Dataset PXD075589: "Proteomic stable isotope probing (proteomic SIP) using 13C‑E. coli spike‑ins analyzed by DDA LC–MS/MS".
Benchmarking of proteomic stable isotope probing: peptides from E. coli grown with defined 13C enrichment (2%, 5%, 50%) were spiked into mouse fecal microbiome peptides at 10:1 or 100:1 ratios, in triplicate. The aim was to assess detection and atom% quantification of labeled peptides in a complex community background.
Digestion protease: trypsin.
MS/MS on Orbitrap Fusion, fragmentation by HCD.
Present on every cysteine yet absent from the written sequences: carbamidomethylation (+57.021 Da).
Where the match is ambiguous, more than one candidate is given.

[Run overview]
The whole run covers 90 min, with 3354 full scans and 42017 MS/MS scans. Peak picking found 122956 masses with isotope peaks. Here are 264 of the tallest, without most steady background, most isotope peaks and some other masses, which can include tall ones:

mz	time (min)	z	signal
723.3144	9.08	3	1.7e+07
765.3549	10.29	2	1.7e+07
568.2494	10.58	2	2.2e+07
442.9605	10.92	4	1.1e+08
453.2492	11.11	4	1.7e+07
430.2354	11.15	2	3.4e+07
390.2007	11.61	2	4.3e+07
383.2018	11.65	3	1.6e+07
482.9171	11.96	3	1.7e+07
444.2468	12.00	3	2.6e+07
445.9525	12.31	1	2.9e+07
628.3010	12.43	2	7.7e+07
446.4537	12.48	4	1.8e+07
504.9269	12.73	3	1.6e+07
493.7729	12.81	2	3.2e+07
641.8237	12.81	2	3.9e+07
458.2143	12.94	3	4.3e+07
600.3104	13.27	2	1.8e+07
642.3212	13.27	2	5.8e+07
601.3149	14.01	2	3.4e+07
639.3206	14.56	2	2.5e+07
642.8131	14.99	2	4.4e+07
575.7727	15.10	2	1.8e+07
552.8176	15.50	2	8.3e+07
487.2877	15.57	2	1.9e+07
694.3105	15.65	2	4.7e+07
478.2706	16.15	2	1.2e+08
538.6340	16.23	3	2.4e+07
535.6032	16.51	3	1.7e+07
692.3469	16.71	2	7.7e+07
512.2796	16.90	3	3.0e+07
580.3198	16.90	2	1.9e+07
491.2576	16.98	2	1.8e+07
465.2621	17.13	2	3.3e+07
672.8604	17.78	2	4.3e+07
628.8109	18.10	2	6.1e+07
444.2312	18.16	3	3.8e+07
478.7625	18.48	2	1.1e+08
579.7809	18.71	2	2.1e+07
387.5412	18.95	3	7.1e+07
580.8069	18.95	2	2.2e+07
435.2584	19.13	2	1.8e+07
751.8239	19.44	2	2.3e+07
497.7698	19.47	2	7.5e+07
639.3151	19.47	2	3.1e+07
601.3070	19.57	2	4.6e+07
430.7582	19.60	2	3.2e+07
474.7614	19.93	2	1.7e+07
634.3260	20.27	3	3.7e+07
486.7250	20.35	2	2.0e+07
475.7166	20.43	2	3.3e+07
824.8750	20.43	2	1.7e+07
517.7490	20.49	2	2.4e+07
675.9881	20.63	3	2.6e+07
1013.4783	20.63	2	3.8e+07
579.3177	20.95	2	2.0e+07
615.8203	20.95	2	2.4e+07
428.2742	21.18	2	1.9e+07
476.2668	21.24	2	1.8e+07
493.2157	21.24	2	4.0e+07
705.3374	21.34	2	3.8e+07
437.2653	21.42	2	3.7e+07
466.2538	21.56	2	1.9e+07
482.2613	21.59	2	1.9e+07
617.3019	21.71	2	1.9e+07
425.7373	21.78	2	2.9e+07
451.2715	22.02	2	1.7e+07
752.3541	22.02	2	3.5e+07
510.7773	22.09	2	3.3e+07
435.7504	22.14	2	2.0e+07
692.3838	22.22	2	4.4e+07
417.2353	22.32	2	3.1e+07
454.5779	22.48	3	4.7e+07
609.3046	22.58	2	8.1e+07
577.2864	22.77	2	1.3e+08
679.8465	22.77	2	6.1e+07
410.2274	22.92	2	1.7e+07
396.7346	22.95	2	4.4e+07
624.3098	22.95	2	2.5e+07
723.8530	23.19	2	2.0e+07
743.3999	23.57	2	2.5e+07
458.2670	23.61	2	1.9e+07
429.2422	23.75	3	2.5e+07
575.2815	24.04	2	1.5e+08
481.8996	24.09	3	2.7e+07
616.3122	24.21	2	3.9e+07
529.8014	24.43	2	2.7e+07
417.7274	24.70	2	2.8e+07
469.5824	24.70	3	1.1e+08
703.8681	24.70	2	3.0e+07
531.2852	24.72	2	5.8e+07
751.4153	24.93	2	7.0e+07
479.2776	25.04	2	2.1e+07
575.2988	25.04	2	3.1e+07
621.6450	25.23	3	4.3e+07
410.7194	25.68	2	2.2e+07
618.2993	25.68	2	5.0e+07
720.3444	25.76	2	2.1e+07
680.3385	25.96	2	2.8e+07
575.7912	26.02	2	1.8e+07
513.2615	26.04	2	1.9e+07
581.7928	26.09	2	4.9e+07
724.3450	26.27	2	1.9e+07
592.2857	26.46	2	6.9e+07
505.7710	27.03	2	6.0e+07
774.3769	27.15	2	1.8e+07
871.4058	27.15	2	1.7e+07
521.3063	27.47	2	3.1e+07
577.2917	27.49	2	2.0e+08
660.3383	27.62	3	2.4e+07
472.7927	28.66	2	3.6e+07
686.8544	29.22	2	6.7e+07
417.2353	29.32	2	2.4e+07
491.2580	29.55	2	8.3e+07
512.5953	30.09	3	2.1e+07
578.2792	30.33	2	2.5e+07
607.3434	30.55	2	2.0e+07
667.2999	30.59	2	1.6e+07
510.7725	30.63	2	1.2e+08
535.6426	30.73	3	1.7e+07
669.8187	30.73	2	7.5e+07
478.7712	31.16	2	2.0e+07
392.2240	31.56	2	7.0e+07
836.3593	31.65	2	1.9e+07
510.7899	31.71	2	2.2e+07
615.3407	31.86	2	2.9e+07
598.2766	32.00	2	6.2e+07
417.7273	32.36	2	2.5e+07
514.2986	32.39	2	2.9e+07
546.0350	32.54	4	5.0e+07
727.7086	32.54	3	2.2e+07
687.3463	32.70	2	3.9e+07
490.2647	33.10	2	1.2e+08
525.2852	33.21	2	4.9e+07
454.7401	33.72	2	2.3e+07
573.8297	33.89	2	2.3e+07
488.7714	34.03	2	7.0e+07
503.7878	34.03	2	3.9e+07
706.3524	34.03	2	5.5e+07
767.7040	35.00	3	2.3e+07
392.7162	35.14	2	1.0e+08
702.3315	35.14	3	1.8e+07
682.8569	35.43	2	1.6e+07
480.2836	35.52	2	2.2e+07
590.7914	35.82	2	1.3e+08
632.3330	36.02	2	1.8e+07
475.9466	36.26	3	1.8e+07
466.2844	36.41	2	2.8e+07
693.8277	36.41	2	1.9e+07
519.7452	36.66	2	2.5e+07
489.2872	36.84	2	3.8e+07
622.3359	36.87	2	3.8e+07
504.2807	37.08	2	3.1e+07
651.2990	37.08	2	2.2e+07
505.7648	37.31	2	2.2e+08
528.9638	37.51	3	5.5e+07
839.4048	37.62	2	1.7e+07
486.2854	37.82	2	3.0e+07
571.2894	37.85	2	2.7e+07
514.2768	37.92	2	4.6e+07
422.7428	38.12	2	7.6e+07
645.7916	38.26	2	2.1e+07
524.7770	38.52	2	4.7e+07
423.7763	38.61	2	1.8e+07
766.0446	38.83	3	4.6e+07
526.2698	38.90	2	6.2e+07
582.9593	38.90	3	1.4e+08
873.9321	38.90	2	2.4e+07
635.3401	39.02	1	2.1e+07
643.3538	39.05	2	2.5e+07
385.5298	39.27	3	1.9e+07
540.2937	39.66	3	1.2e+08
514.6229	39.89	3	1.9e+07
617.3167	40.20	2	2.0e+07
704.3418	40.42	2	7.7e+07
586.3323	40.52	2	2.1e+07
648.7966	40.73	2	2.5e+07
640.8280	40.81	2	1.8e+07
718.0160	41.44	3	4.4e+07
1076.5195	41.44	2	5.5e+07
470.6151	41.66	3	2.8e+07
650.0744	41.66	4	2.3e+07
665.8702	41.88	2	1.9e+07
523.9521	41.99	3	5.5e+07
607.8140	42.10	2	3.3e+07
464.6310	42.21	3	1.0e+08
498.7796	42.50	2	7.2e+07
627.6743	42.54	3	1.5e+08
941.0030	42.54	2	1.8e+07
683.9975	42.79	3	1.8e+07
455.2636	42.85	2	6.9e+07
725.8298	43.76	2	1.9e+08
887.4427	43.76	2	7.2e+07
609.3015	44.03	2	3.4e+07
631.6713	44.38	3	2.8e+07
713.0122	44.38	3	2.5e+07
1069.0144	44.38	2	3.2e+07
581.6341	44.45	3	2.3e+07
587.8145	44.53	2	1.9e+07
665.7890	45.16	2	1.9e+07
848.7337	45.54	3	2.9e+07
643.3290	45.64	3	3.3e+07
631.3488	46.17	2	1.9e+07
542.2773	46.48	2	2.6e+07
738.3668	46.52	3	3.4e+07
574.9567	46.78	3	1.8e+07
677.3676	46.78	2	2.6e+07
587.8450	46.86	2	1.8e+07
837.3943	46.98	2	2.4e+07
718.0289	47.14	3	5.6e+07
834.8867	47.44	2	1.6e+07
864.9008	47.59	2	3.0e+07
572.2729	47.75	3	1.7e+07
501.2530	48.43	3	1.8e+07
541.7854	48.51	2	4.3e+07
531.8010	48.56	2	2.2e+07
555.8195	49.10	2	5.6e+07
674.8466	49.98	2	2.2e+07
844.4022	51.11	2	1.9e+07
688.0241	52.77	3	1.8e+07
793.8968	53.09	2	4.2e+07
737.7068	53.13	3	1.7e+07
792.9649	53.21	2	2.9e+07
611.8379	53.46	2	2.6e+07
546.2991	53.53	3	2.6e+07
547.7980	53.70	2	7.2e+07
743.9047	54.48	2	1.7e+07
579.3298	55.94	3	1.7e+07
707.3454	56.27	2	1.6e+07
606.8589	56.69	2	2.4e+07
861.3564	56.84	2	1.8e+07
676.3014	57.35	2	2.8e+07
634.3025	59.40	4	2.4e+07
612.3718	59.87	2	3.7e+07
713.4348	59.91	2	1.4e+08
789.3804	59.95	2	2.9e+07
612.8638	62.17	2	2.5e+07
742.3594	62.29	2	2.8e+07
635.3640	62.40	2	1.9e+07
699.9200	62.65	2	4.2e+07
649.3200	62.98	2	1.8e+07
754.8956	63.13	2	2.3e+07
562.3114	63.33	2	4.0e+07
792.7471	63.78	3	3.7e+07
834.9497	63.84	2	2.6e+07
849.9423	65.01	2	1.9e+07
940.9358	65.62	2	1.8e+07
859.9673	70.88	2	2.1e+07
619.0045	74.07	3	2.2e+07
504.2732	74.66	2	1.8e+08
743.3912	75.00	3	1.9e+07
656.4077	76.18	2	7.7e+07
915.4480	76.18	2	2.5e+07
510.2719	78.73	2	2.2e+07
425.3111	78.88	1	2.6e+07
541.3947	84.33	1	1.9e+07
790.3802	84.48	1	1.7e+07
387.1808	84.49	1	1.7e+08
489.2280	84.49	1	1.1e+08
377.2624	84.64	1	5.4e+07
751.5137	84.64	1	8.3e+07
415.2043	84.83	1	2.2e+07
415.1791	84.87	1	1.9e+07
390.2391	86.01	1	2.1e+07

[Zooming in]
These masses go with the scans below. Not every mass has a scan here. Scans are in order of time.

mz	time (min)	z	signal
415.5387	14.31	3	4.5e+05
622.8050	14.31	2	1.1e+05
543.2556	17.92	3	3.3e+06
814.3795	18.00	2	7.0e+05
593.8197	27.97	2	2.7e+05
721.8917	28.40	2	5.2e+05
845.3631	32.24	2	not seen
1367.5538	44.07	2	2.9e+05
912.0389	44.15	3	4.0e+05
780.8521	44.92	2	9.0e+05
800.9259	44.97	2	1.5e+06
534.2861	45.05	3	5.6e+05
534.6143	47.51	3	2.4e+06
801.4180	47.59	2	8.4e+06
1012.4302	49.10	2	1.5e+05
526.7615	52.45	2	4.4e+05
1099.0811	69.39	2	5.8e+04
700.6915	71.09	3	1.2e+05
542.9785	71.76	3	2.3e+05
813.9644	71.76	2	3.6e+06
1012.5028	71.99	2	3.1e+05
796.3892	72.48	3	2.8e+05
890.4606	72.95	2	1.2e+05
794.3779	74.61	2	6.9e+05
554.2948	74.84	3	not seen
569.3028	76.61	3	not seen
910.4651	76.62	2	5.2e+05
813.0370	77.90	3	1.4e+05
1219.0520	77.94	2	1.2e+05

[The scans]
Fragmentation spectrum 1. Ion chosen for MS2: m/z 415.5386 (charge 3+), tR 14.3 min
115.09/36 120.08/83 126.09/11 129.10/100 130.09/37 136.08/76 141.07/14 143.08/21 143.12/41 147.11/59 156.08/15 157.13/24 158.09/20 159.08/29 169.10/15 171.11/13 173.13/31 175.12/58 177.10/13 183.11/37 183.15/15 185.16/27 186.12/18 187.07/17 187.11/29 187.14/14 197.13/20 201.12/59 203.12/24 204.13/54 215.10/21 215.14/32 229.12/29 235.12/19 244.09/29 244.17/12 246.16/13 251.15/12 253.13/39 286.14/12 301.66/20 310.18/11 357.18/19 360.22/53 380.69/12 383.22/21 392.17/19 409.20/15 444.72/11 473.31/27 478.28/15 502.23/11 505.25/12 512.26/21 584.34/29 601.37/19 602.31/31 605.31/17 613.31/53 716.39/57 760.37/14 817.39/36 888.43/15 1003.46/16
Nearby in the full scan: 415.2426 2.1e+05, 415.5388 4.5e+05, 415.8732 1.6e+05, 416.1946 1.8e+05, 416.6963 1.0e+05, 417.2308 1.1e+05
Rank 1: AAVDAGFTEHAR (prob. 0.99)
What each peak is:
y1: 175.12
y2: 246.16
y3: 383.22
y4: 512.26
y5: 613.31
y6: 760.37
y6^2: 380.69
y7: 817.39
y7^2: 409.20
y8: 888.43
y8^2: 444.72
y9: 1003.46
y9^2: 502.23
b2: 143.08
b4: 357.18
y1-17: 158.09
a2: 115.09
int(DAG): 244.09
int(AVD): 286.14
F immonium: 120.08

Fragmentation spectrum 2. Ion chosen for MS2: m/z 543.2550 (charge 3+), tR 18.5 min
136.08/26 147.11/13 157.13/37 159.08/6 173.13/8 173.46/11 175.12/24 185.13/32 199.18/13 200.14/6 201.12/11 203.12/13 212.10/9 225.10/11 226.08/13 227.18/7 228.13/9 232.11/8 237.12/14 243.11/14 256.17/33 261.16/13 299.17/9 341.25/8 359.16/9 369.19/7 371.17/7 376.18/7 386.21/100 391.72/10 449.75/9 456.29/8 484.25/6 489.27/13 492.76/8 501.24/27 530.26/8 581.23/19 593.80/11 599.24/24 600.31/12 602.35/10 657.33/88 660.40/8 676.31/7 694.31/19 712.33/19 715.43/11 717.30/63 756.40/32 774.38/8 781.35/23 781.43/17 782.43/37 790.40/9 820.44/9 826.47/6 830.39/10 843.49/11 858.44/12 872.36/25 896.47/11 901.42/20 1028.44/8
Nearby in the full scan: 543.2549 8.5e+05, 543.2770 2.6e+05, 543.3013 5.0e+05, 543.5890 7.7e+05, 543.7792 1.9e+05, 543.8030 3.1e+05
Rank 1: SHTEGSLCVGVDPNR (prob. 0.99)
What each peak is:
y1: 175.12
y3: 386.21
y4: 501.24
y5: 600.31
y6: 657.33
y7: 756.40
b2: 225.10
b6: 599.24
b7: 712.33
b8: 872.36
b10: 1028.44
y3-17: 369.19
b6-18: 581.23
b7-18: 694.31
int(VGV): 256.17

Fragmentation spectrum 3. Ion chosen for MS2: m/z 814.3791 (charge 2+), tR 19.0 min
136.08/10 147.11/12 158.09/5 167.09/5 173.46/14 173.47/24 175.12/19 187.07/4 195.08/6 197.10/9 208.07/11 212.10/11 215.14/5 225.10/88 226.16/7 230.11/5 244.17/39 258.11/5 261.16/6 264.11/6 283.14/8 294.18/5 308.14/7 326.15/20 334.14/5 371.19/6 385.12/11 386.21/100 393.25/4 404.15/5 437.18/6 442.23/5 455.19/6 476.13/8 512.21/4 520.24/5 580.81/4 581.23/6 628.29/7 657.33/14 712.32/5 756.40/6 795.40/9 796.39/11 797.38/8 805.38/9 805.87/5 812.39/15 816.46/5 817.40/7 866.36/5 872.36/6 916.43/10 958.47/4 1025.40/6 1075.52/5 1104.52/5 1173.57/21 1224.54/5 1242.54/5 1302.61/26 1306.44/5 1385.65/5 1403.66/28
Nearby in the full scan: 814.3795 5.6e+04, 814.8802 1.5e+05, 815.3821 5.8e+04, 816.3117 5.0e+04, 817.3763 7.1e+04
The same neutral mass as scan 2, in a different charge state. Recurring here: scan 2's b2, b7, b8, y1, y3, y6 and y7.
Rank 1: SHTEGSLCVGVDPNR (prob. 0.99)
What each peak is:
y1: 175.12
y3: 386.21
y6: 657.33
y7: 756.40
y8: 916.43
y11: 1173.57
y12: 1302.61
y13: 1403.66
b2: 225.10
b3: 326.15
b4: 455.19
b5: 512.21
b7: 712.32
b8: 872.36
b12: 1242.54
y1-17: 158.09
y13-18: 1385.65
b3-18: 308.14
b4-18: 437.18
b6-18: 581.23
b12-18: 1224.54
a2: 197.10
prec-18^2: 805.38
prec-17^2: 805.87
int(EG): 187.07
int(PN): 212.10
int(VGVD): 371.19

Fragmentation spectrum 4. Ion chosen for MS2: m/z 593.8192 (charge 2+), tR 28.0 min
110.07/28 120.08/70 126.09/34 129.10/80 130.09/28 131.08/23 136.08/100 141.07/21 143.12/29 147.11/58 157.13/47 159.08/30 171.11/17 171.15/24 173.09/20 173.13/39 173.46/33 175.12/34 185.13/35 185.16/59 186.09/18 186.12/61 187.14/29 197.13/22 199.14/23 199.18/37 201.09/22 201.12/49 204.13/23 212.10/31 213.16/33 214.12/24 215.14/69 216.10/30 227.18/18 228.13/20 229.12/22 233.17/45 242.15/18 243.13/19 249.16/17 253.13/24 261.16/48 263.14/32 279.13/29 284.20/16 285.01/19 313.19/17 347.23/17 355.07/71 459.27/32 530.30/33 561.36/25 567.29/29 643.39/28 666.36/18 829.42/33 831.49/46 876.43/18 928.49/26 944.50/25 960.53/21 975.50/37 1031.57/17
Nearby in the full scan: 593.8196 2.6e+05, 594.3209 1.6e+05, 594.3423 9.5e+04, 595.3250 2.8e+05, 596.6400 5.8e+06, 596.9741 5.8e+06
Rank 1: EIANEVVEVGK (prob. 0.90)
What each peak is:
y1: 147.11
y2: 204.13
y9: 944.50
b2: 243.13
y1-18: 129.10
y1-17: 130.09
y2-18: 186.12
a2: 215.14

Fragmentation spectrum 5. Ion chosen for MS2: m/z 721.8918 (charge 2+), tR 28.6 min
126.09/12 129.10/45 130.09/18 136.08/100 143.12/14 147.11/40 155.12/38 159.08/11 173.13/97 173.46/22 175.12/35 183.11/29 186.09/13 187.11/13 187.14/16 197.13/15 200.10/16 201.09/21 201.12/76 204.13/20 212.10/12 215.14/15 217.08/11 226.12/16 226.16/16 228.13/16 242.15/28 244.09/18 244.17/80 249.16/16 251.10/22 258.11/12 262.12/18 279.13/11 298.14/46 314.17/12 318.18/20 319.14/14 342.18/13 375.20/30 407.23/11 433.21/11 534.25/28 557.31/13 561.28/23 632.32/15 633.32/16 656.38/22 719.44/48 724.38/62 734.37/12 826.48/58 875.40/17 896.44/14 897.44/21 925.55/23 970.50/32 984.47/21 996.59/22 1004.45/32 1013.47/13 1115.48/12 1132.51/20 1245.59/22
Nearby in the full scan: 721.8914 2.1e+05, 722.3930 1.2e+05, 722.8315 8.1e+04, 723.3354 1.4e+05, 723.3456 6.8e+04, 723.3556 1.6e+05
Rank 1: FNGQAVGIVANQPK (prob. 0.99)
What each peak is:
y1: 147.11
y2: 244.17
y5: 557.31
y6: 656.38
y8: 826.48
y9: 925.55
y10: 996.59
b2: 262.12
b3: 319.14
y1-18: 129.10
y1-17: 130.09
y2-18: 226.16

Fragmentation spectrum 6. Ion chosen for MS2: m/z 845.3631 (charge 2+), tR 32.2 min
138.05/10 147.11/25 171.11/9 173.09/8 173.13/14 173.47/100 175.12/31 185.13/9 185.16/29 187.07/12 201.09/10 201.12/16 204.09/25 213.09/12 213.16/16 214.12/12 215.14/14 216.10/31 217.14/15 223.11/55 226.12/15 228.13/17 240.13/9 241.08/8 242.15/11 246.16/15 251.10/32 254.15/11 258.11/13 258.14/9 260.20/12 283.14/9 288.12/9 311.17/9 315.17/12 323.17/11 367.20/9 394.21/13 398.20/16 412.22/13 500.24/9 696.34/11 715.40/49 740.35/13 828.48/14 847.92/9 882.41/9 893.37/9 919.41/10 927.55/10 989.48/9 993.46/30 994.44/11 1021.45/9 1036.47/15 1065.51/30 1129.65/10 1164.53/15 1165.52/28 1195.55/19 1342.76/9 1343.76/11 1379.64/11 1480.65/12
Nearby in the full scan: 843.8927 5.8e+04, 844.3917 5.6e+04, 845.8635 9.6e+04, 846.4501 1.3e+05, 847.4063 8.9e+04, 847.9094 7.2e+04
Rank 1: no peptide assigned

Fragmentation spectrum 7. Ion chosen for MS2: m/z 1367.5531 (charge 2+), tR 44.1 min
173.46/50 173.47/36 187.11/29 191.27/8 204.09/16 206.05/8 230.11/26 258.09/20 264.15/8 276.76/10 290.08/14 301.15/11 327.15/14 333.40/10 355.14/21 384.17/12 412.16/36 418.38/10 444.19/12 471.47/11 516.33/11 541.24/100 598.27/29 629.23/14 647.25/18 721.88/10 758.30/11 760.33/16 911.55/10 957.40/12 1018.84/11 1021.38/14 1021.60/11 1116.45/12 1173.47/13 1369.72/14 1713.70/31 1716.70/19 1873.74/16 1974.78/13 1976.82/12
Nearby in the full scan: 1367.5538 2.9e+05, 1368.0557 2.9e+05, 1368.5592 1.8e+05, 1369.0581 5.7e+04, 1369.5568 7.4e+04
Rank 1: TQAGCEITCPDNSHYELCGPPCPA (prob. 0.90)
What each peak is:
y2: 187.11
y4: 444.19
y5: 541.24
y6: 598.27
y7: 758.30
y15: 1713.70
y16: 1873.74
y17: 1974.78
b2: 230.11
b3: 301.15
b6: 647.25
b7: 760.33
b17: 1976.82
b6-18: 629.23
int(CP): 258.09
int(CE): 290.08
int(PPC): 355.14
int(CGPP): 412.16

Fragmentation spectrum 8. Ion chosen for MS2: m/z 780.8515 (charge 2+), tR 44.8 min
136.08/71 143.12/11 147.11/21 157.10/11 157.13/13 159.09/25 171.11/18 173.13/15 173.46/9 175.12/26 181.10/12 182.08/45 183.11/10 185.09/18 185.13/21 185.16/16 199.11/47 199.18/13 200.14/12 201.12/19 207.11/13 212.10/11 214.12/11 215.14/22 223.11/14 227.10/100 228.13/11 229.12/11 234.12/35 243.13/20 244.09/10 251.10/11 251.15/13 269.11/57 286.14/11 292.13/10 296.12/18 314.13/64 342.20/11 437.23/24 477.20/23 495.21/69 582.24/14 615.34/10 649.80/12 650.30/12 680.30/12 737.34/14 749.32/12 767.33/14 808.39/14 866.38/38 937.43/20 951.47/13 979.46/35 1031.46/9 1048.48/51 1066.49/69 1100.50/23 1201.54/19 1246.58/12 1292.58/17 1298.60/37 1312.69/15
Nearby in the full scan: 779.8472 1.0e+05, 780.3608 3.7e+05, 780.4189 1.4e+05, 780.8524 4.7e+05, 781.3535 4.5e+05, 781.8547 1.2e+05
Rank 1: WLHGNEELSPESY (prob. 0.99)
What each peak is:
y1: 182.08
y2: 269.11
y4: 495.21
y5: 582.24
b3: 437.23
b6: 737.34
b7: 866.38
b8: 979.46
b9: 1066.49
b11: 1292.58
y2-18: 251.10
y4-18: 477.20
b9-18: 1048.48
a8: 951.47
int(SPE-18): 296.12
int(SPE): 314.13
Y immonium: 136.08
W immonium: 159.09

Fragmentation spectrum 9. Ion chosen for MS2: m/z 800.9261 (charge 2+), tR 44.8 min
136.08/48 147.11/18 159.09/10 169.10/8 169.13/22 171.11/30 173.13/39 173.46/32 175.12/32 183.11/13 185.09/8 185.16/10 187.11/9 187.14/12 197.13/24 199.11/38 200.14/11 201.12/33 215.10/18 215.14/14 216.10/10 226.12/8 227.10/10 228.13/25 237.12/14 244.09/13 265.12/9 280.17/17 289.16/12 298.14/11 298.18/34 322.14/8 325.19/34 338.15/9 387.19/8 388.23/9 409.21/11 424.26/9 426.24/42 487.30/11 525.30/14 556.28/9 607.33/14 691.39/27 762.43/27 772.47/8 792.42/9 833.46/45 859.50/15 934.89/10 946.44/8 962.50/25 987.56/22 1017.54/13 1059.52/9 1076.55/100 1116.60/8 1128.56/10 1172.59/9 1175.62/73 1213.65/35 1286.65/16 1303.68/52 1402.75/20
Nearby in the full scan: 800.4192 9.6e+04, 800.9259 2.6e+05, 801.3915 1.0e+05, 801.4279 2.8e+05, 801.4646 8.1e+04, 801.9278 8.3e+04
Rank 1: TPVQVNEAAGFVVNR (prob. 0.99)
What each peak is:
y1: 175.12
y2: 289.16
y3: 388.23
y4: 487.30
y6: 691.39
y7: 762.43
y8: 833.46
y9: 962.50
y10: 1076.55
y11: 1175.62
y12: 1303.68
y13: 1402.75
b2: 199.11
b3: 298.18
b4: 426.24
b5: 525.30
y10-17: 1059.52
y12-17: 1286.65
b3-18: 280.17
b4-17: 409.21
a2: 171.11
prec-17^2: 792.42
int(PV-28): 169.13
int(PV): 197.13
int(VQ-28): 200.14
int(NE-28): 216.10
int(VQ): 228.13
int(NE): 244.09
int(PVQ): 325.19
int(PVQV): 424.26

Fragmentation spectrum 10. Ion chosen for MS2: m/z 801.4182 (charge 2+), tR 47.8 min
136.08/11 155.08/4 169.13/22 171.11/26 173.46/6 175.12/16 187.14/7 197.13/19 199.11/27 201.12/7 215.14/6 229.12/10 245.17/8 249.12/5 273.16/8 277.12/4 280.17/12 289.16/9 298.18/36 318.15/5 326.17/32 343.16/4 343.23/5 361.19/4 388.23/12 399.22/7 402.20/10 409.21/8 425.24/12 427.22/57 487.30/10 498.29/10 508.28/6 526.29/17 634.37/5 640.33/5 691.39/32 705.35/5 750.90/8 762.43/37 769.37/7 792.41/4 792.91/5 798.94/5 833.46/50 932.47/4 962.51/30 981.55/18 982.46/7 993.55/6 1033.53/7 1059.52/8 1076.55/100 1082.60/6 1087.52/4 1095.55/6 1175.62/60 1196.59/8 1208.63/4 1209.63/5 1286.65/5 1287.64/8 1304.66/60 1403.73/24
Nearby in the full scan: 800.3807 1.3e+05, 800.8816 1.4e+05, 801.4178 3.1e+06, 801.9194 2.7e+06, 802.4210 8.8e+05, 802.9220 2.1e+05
Against scan 9, this peptide measures about 0.98 Da heavier. Recurring here: that scan's y3, y4, y6, y7, y8, y9, y10 and y11. Moved by the same mass: that scan's b4 to 427.22, b5 to 526.29, y12 to 1304.66, y13 to 1403.73.
Rank 1: TPVQ[Deamidated]VNEAAGFVVNR (prob. 0.99)
What each peak is:
y1: 175.12
y2: 289.16
y3: 388.23
y4: 487.30
y5: 634.37
y6: 691.39
y7: 762.43
y8: 833.46
y9: 962.51
y10: 1076.55
y11: 1175.62
y12: 1304.66
y13: 1403.73
y14^2: 750.90
b2: 199.11
b3: 298.18
b4: 427.22
b5: 526.29
b6: 640.33
b7: 769.37
y10-17: 1059.52
y12-18: 1286.65
y12-17: 1287.64
b3-18: 280.17
b4-18: 409.21
b5-18: 508.28
b12-18: 1196.59
a2: 171.11
a4: 399.22
a5: 498.29
prec-18^2: 792.41
prec-17^2: 792.91
int(PV-28): 169.13
int(PV): 197.13
int(VQ[Deamidated]-28): 201.12
int(VQ[Deamidated]): 229.12
int(PVQ[Deamidated]): 326.17
int(Q[Deamidated]VN): 343.16
int(PVQ[Deamidated]V): 425.24

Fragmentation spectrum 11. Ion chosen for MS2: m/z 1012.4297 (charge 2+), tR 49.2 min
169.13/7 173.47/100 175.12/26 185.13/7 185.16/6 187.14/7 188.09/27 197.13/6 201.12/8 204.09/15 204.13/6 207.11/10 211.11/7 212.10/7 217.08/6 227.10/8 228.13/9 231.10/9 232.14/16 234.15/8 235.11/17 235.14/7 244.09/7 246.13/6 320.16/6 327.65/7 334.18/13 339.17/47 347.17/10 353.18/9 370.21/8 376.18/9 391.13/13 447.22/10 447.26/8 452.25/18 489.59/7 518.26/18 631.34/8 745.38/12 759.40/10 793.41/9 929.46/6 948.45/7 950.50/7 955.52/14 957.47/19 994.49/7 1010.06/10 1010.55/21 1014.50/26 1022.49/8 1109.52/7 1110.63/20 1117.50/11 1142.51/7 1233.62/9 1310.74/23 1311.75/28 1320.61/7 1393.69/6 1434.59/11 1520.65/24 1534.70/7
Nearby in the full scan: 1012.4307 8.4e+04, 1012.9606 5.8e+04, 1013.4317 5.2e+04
Rank 1: TECISGCVCPDGLLDDGR (prob. 0.99)
What each peak is:
y1: 175.12
y2: 232.14
y3: 347.17
y7: 745.38
y9: 957.47
y10: 1117.50
y14: 1520.65
b2: 231.10
b3: 391.13

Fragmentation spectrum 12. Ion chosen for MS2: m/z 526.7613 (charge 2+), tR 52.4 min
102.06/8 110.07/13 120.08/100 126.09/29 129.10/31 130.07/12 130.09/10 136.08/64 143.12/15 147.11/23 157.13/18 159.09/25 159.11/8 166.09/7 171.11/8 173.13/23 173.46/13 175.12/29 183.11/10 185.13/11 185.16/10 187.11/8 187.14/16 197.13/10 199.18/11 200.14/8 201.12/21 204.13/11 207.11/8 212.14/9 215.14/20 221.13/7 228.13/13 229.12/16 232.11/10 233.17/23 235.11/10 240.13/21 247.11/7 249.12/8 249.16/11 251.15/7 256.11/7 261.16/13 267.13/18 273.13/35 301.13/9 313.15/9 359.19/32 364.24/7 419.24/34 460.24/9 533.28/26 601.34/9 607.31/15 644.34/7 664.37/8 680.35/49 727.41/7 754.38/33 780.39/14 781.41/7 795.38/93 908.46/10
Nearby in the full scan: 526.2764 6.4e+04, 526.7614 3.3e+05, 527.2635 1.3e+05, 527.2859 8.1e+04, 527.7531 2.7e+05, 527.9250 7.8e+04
Rank 1: GSIDFNPFR (prob. 0.99)
What each peak is:
y1: 175.12
y3: 419.24
y4: 533.28
y5: 680.35
y6: 795.38
y7: 908.46
b3-18: 240.13
F immonium: 120.08

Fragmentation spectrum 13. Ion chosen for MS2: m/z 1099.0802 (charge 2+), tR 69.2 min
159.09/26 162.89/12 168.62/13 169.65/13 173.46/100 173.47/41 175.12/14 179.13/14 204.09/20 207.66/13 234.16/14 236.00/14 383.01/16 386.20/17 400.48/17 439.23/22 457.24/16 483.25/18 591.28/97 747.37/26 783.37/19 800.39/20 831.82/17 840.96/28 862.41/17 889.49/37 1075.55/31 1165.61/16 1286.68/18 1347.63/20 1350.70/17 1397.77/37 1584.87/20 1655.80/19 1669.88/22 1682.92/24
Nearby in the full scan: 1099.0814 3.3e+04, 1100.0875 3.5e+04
Rank 1: GGASLAASNAPLIVIDGVPMDTK (prob. 0.90)
What each peak is:
y5: 591.28
y7: 747.37
y13: 1397.77
y16: 1669.88
b5: 386.20
b6: 457.24
b10: 800.39
b6-18: 439.23
b10-17: 783.37

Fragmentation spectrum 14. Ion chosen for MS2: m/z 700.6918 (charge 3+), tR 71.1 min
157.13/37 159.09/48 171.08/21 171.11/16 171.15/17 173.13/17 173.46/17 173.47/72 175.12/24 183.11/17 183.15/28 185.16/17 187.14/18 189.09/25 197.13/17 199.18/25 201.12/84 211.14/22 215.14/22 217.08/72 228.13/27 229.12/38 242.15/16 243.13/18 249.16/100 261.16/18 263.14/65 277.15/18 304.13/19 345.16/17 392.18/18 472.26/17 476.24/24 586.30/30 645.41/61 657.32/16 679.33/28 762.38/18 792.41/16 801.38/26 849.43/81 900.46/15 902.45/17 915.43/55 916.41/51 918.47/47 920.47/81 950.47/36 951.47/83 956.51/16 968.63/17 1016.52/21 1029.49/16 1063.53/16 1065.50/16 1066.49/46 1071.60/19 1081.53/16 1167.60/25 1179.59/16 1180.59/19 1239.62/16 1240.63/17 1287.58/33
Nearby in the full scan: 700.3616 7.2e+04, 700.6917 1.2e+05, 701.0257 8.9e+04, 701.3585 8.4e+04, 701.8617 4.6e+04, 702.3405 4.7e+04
Rank 1: no confident match

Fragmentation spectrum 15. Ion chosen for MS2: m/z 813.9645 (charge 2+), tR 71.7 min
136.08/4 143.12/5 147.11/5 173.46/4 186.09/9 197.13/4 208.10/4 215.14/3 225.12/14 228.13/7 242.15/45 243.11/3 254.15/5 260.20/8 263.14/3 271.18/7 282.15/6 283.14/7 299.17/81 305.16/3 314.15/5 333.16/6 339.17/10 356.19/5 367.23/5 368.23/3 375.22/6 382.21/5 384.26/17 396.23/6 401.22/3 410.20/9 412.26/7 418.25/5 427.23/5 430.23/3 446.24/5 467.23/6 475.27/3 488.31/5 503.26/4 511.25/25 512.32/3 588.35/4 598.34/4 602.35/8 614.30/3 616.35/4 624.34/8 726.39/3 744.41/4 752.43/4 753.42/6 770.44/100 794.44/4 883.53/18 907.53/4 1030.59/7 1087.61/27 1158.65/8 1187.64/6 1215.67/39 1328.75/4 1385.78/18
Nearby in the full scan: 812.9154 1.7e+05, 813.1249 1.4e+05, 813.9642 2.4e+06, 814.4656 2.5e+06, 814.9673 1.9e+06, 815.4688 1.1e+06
Rank 1: IQGIGAGFIPANLDLK (prob. 0.99)
What each peak is:
y1: 147.11
y2: 260.20
y3: 375.22
y4: 488.31
y5: 602.35
y7: 770.44
y8: 883.53
y9: 1030.59
y10: 1087.61
y11: 1158.65
y12: 1215.67
y13: 1328.75
y14: 1385.78
b2: 242.15
b3: 299.17
b4: 412.26
b8: 744.41
y7-18: 752.43
y7-17: 753.42
b2-17: 225.12
b3-17: 282.15
b8-18: 726.39
a3: 271.18
a4: 384.26
int(QG): 186.09
int(NL): 228.13
int(PAN): 283.14
int(GAGF): 333.16
int(QGIG): 356.19
int(IPAN): 396.23
int(PANLD): 511.25
int(PANLDL): 624.34

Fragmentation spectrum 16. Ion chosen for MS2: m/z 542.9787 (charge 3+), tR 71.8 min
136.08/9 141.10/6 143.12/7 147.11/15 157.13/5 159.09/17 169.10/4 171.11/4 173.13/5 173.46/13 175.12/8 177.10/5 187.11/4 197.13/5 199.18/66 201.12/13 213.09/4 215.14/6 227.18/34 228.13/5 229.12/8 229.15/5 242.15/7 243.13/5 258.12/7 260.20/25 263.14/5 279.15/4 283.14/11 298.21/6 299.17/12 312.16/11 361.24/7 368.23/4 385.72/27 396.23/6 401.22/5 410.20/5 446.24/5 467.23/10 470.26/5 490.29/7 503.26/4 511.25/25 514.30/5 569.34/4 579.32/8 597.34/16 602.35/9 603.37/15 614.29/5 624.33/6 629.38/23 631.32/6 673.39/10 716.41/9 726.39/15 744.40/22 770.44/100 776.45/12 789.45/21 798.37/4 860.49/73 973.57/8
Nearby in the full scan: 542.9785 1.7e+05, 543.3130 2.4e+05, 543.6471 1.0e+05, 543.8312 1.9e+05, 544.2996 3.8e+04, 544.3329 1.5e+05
Same neutral mass as scan 15, in a different charge state and at about the same time. Recurring here: that scan's b2, b3, b8, y1, y2, y5 and y7.
Rank 1: IQGIGAGFIPANLDLK (prob. 0.99)
What each peak is:
y1: 147.11
y2: 260.20
y5: 602.35
y6: 673.39
y7: 770.44
y7^2: 385.72
b2: 242.15
b3: 299.17
b7: 597.34
b8: 744.40
b7-18: 579.32
b8-18: 726.39
a7: 569.34
a8: 716.41
int(GIG): 228.13
int(PAN): 283.14
int(IPAN): 396.23
int(PANLD): 511.25
int(PANLDL): 624.33
Probably mixed in: LLAWLETLK/2 at m/z 543.83, with b2 227.18, b3 298.21, y3 361.24, y4 490.29, y5 603.37, y6 789.45, y7 860.49, y8 973.57

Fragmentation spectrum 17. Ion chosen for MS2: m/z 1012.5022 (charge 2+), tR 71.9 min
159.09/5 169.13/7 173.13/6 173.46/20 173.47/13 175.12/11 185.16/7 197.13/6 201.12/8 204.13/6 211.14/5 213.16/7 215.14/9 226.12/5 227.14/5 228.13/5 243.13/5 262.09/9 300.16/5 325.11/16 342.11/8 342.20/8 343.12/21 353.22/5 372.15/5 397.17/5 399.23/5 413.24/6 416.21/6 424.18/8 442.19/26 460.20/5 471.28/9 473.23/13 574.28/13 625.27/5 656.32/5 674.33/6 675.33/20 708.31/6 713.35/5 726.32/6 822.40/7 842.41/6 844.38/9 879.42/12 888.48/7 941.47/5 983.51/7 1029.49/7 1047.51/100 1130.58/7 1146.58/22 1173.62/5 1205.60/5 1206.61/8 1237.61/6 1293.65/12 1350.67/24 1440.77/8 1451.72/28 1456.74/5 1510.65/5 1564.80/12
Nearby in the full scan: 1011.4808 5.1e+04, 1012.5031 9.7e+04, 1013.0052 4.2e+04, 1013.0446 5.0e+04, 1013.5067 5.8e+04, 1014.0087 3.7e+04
Rank 1: DGSTVLTGFVPAGFTTGPDGK (prob. 0.99)
What each peak is:
y2: 204.13
y4: 416.21
y5: 473.23
y6: 574.28
y7: 675.33
y8: 822.40
y9: 879.42
y11: 1047.51
y12: 1146.58
y13: 1293.65
y14: 1350.67
y15: 1451.72
y16: 1564.80
b5: 460.20
b7: 674.33
y11-18: 1029.49
b4-18: 343.12
b5-18: 442.19
b7-18: 656.32
b8-18: 713.35
int(VP-28): 169.13
int(TV-28): 173.13
int(VL-28): 185.16
int(VP): 197.13
int(TV): 201.12
int(VL): 213.16
int(LT): 215.14
int(PAG): 226.12

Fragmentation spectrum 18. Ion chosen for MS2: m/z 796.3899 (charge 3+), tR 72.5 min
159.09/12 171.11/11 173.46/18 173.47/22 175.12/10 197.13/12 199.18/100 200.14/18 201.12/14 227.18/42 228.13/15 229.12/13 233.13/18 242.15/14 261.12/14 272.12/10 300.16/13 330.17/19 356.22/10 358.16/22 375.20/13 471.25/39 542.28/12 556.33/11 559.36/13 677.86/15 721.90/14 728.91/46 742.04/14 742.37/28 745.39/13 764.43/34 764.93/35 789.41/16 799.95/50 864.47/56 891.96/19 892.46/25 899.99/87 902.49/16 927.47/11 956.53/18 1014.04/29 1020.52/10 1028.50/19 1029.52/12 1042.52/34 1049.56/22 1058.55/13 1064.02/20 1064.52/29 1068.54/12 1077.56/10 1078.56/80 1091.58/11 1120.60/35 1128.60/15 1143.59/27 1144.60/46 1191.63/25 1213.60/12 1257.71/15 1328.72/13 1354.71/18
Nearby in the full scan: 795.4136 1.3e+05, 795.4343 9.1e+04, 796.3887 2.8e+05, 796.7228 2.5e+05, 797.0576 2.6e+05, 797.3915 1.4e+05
Rank 1: YPASDAPEDIHAAFLDDALSIR (prob. 0.99)
What each peak is:
y1: 175.12
y5: 559.36
y7: 789.41
y8: 902.49
y9: 1049.56
y10: 1120.60
y11: 1191.63
y16^2: 891.96
y17^2: 927.47
y19^2: 1028.50
y20^2: 1064.02
y21^3: 742.04
b2: 261.12
a2: 233.13
y21^3+i: 742.37
y16^2+i: 892.46
y20^2+i: 1064.52

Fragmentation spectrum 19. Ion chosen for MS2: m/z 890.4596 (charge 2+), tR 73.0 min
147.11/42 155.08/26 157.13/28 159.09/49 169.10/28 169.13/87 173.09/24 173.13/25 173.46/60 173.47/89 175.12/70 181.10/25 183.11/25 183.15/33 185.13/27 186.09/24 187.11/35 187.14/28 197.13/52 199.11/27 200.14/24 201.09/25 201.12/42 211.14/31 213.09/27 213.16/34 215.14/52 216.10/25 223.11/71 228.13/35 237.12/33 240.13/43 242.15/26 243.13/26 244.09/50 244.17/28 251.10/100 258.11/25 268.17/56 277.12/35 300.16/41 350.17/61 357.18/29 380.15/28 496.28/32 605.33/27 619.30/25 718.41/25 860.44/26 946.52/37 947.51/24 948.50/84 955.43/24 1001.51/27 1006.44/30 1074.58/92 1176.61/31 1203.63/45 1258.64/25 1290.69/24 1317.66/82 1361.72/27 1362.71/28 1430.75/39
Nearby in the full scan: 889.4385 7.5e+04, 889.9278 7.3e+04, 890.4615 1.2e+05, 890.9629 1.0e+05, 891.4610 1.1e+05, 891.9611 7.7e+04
Rank 1: SYVLNEGAEVLTEISR (prob. 0.99)
What each peak is:
y1: 175.12
y5: 605.33
y6: 718.41
y8: 946.52
y10: 1074.58
y11: 1203.63
y12: 1317.66
y13: 1430.75
b2: 251.10
b3: 350.17
b12-18: 1258.64
a2: 223.11
int(EGA): 258.11
int(AEV): 300.16
int(LNE): 357.18

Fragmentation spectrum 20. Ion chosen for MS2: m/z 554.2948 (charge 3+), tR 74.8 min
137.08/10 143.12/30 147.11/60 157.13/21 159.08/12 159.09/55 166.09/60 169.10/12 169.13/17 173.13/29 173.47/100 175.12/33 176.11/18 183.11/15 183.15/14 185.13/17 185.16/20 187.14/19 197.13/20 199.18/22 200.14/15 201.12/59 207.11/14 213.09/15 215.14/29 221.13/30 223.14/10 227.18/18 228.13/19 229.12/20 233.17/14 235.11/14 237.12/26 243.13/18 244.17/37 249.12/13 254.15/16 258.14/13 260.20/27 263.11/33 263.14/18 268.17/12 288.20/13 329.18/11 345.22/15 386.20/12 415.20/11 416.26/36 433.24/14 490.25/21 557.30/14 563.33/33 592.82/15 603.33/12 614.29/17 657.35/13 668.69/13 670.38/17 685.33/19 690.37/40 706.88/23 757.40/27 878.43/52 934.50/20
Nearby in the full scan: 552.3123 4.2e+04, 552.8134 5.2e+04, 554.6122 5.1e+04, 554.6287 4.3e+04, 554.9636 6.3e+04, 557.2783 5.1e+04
Rank 1: FTVEHIEELFAGIR (prob. 0.99)
What each peak is:
y1: 175.12
y2: 288.20
y3: 345.22
y4: 416.26
y5: 563.33
y8: 934.50
y10^2: 592.82
y11^2: 657.35
y12^2: 706.88
y13^2: 757.40
b2: 249.12
b5: 614.29
a2: 221.13

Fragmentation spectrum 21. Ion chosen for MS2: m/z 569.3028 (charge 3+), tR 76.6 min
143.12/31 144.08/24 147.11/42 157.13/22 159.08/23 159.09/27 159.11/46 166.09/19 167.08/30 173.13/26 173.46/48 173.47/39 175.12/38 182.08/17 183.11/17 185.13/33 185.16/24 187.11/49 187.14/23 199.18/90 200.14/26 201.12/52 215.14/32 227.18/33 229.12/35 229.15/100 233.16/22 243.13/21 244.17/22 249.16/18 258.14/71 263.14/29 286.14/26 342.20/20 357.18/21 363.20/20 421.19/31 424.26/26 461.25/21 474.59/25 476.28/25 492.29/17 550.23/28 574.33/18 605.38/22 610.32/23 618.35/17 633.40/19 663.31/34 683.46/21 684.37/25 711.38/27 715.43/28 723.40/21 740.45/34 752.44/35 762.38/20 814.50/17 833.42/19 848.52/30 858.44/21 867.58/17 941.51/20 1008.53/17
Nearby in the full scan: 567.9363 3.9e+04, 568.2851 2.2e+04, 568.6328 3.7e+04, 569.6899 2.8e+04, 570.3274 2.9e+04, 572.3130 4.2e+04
Rank 1: unknown

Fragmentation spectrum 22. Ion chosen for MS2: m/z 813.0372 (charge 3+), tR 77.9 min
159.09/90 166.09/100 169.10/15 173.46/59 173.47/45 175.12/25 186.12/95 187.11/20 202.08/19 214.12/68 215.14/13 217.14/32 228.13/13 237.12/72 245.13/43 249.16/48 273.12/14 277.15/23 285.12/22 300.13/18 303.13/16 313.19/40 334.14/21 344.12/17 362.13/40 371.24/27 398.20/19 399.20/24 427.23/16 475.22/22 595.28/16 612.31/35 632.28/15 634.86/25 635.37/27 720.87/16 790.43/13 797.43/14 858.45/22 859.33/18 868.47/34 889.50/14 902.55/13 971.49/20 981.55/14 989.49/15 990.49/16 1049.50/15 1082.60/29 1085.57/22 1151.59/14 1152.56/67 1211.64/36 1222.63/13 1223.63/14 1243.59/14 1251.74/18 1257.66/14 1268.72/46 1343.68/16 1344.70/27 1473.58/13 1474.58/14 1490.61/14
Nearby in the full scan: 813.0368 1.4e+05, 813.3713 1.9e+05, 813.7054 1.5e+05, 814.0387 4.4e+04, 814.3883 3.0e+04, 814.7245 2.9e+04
Rank 1: NVVNGQPFSNWWDNNSNQVAF (prob. 0.90)
What each peak is:
y1: 166.09
y2: 237.12
b2: 214.12
b3: 313.19
b4: 427.23
b6: 612.31
b11: 1243.59
b6-17: 595.28
a2: 186.12
int(NGQ): 300.13
int(VNGQ): 399.20
int(PFSNW): 632.28
W immonium: 159.09

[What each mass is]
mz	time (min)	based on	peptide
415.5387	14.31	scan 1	AAVDAGFTEHAR
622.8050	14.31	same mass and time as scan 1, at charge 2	AAVDAGFTEHAR
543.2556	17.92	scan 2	SHTEGSLCVGVDPNR
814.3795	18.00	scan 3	SHTEGSLCVGVDPNR
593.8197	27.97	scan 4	EIANEVVEVGK
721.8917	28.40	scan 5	FNGQAVGIVANQPK
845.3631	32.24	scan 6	unknown
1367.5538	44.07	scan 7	TQAGCEITCPDNSHYELCGPPCPA
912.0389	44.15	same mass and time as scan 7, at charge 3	TQAGCEITCPDNSHYELCGPPCPA
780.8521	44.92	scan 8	WLHGNEELSPESY
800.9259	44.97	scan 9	TPVQVNEAAGFVVNR
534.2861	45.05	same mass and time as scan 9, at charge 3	TPVQVNEAAGFVVNR
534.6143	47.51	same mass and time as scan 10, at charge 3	TPVQ[Deamidated]VNEAAGFVVNR
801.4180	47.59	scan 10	TPVQ[Deamidated]VNEAAGFVVNR
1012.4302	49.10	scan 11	TECISGCVCPDGLLDDGR
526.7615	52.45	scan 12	GSIDFNPFR
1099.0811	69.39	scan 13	GGASLAASNAPLIVIDGVPMDTK
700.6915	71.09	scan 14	unknown
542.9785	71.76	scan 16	IQGIGAGFIPANLDLK
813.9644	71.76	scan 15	IQGIGAGFIPANLDLK
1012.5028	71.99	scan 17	DGSTVLTGFVPAGFTTGPDGK
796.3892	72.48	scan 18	YPASDAPEDIHAAFLDDALSIR
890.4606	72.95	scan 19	SYVLNEGAEVLTEISR
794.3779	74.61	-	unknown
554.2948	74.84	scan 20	FTVEHIEELFAGIR
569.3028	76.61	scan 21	unknown
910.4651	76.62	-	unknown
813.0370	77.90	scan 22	NVVNGQPFSNWWDNNSNQVAF
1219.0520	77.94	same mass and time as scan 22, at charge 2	NVVNGQPFSNWWDNNSNQVAF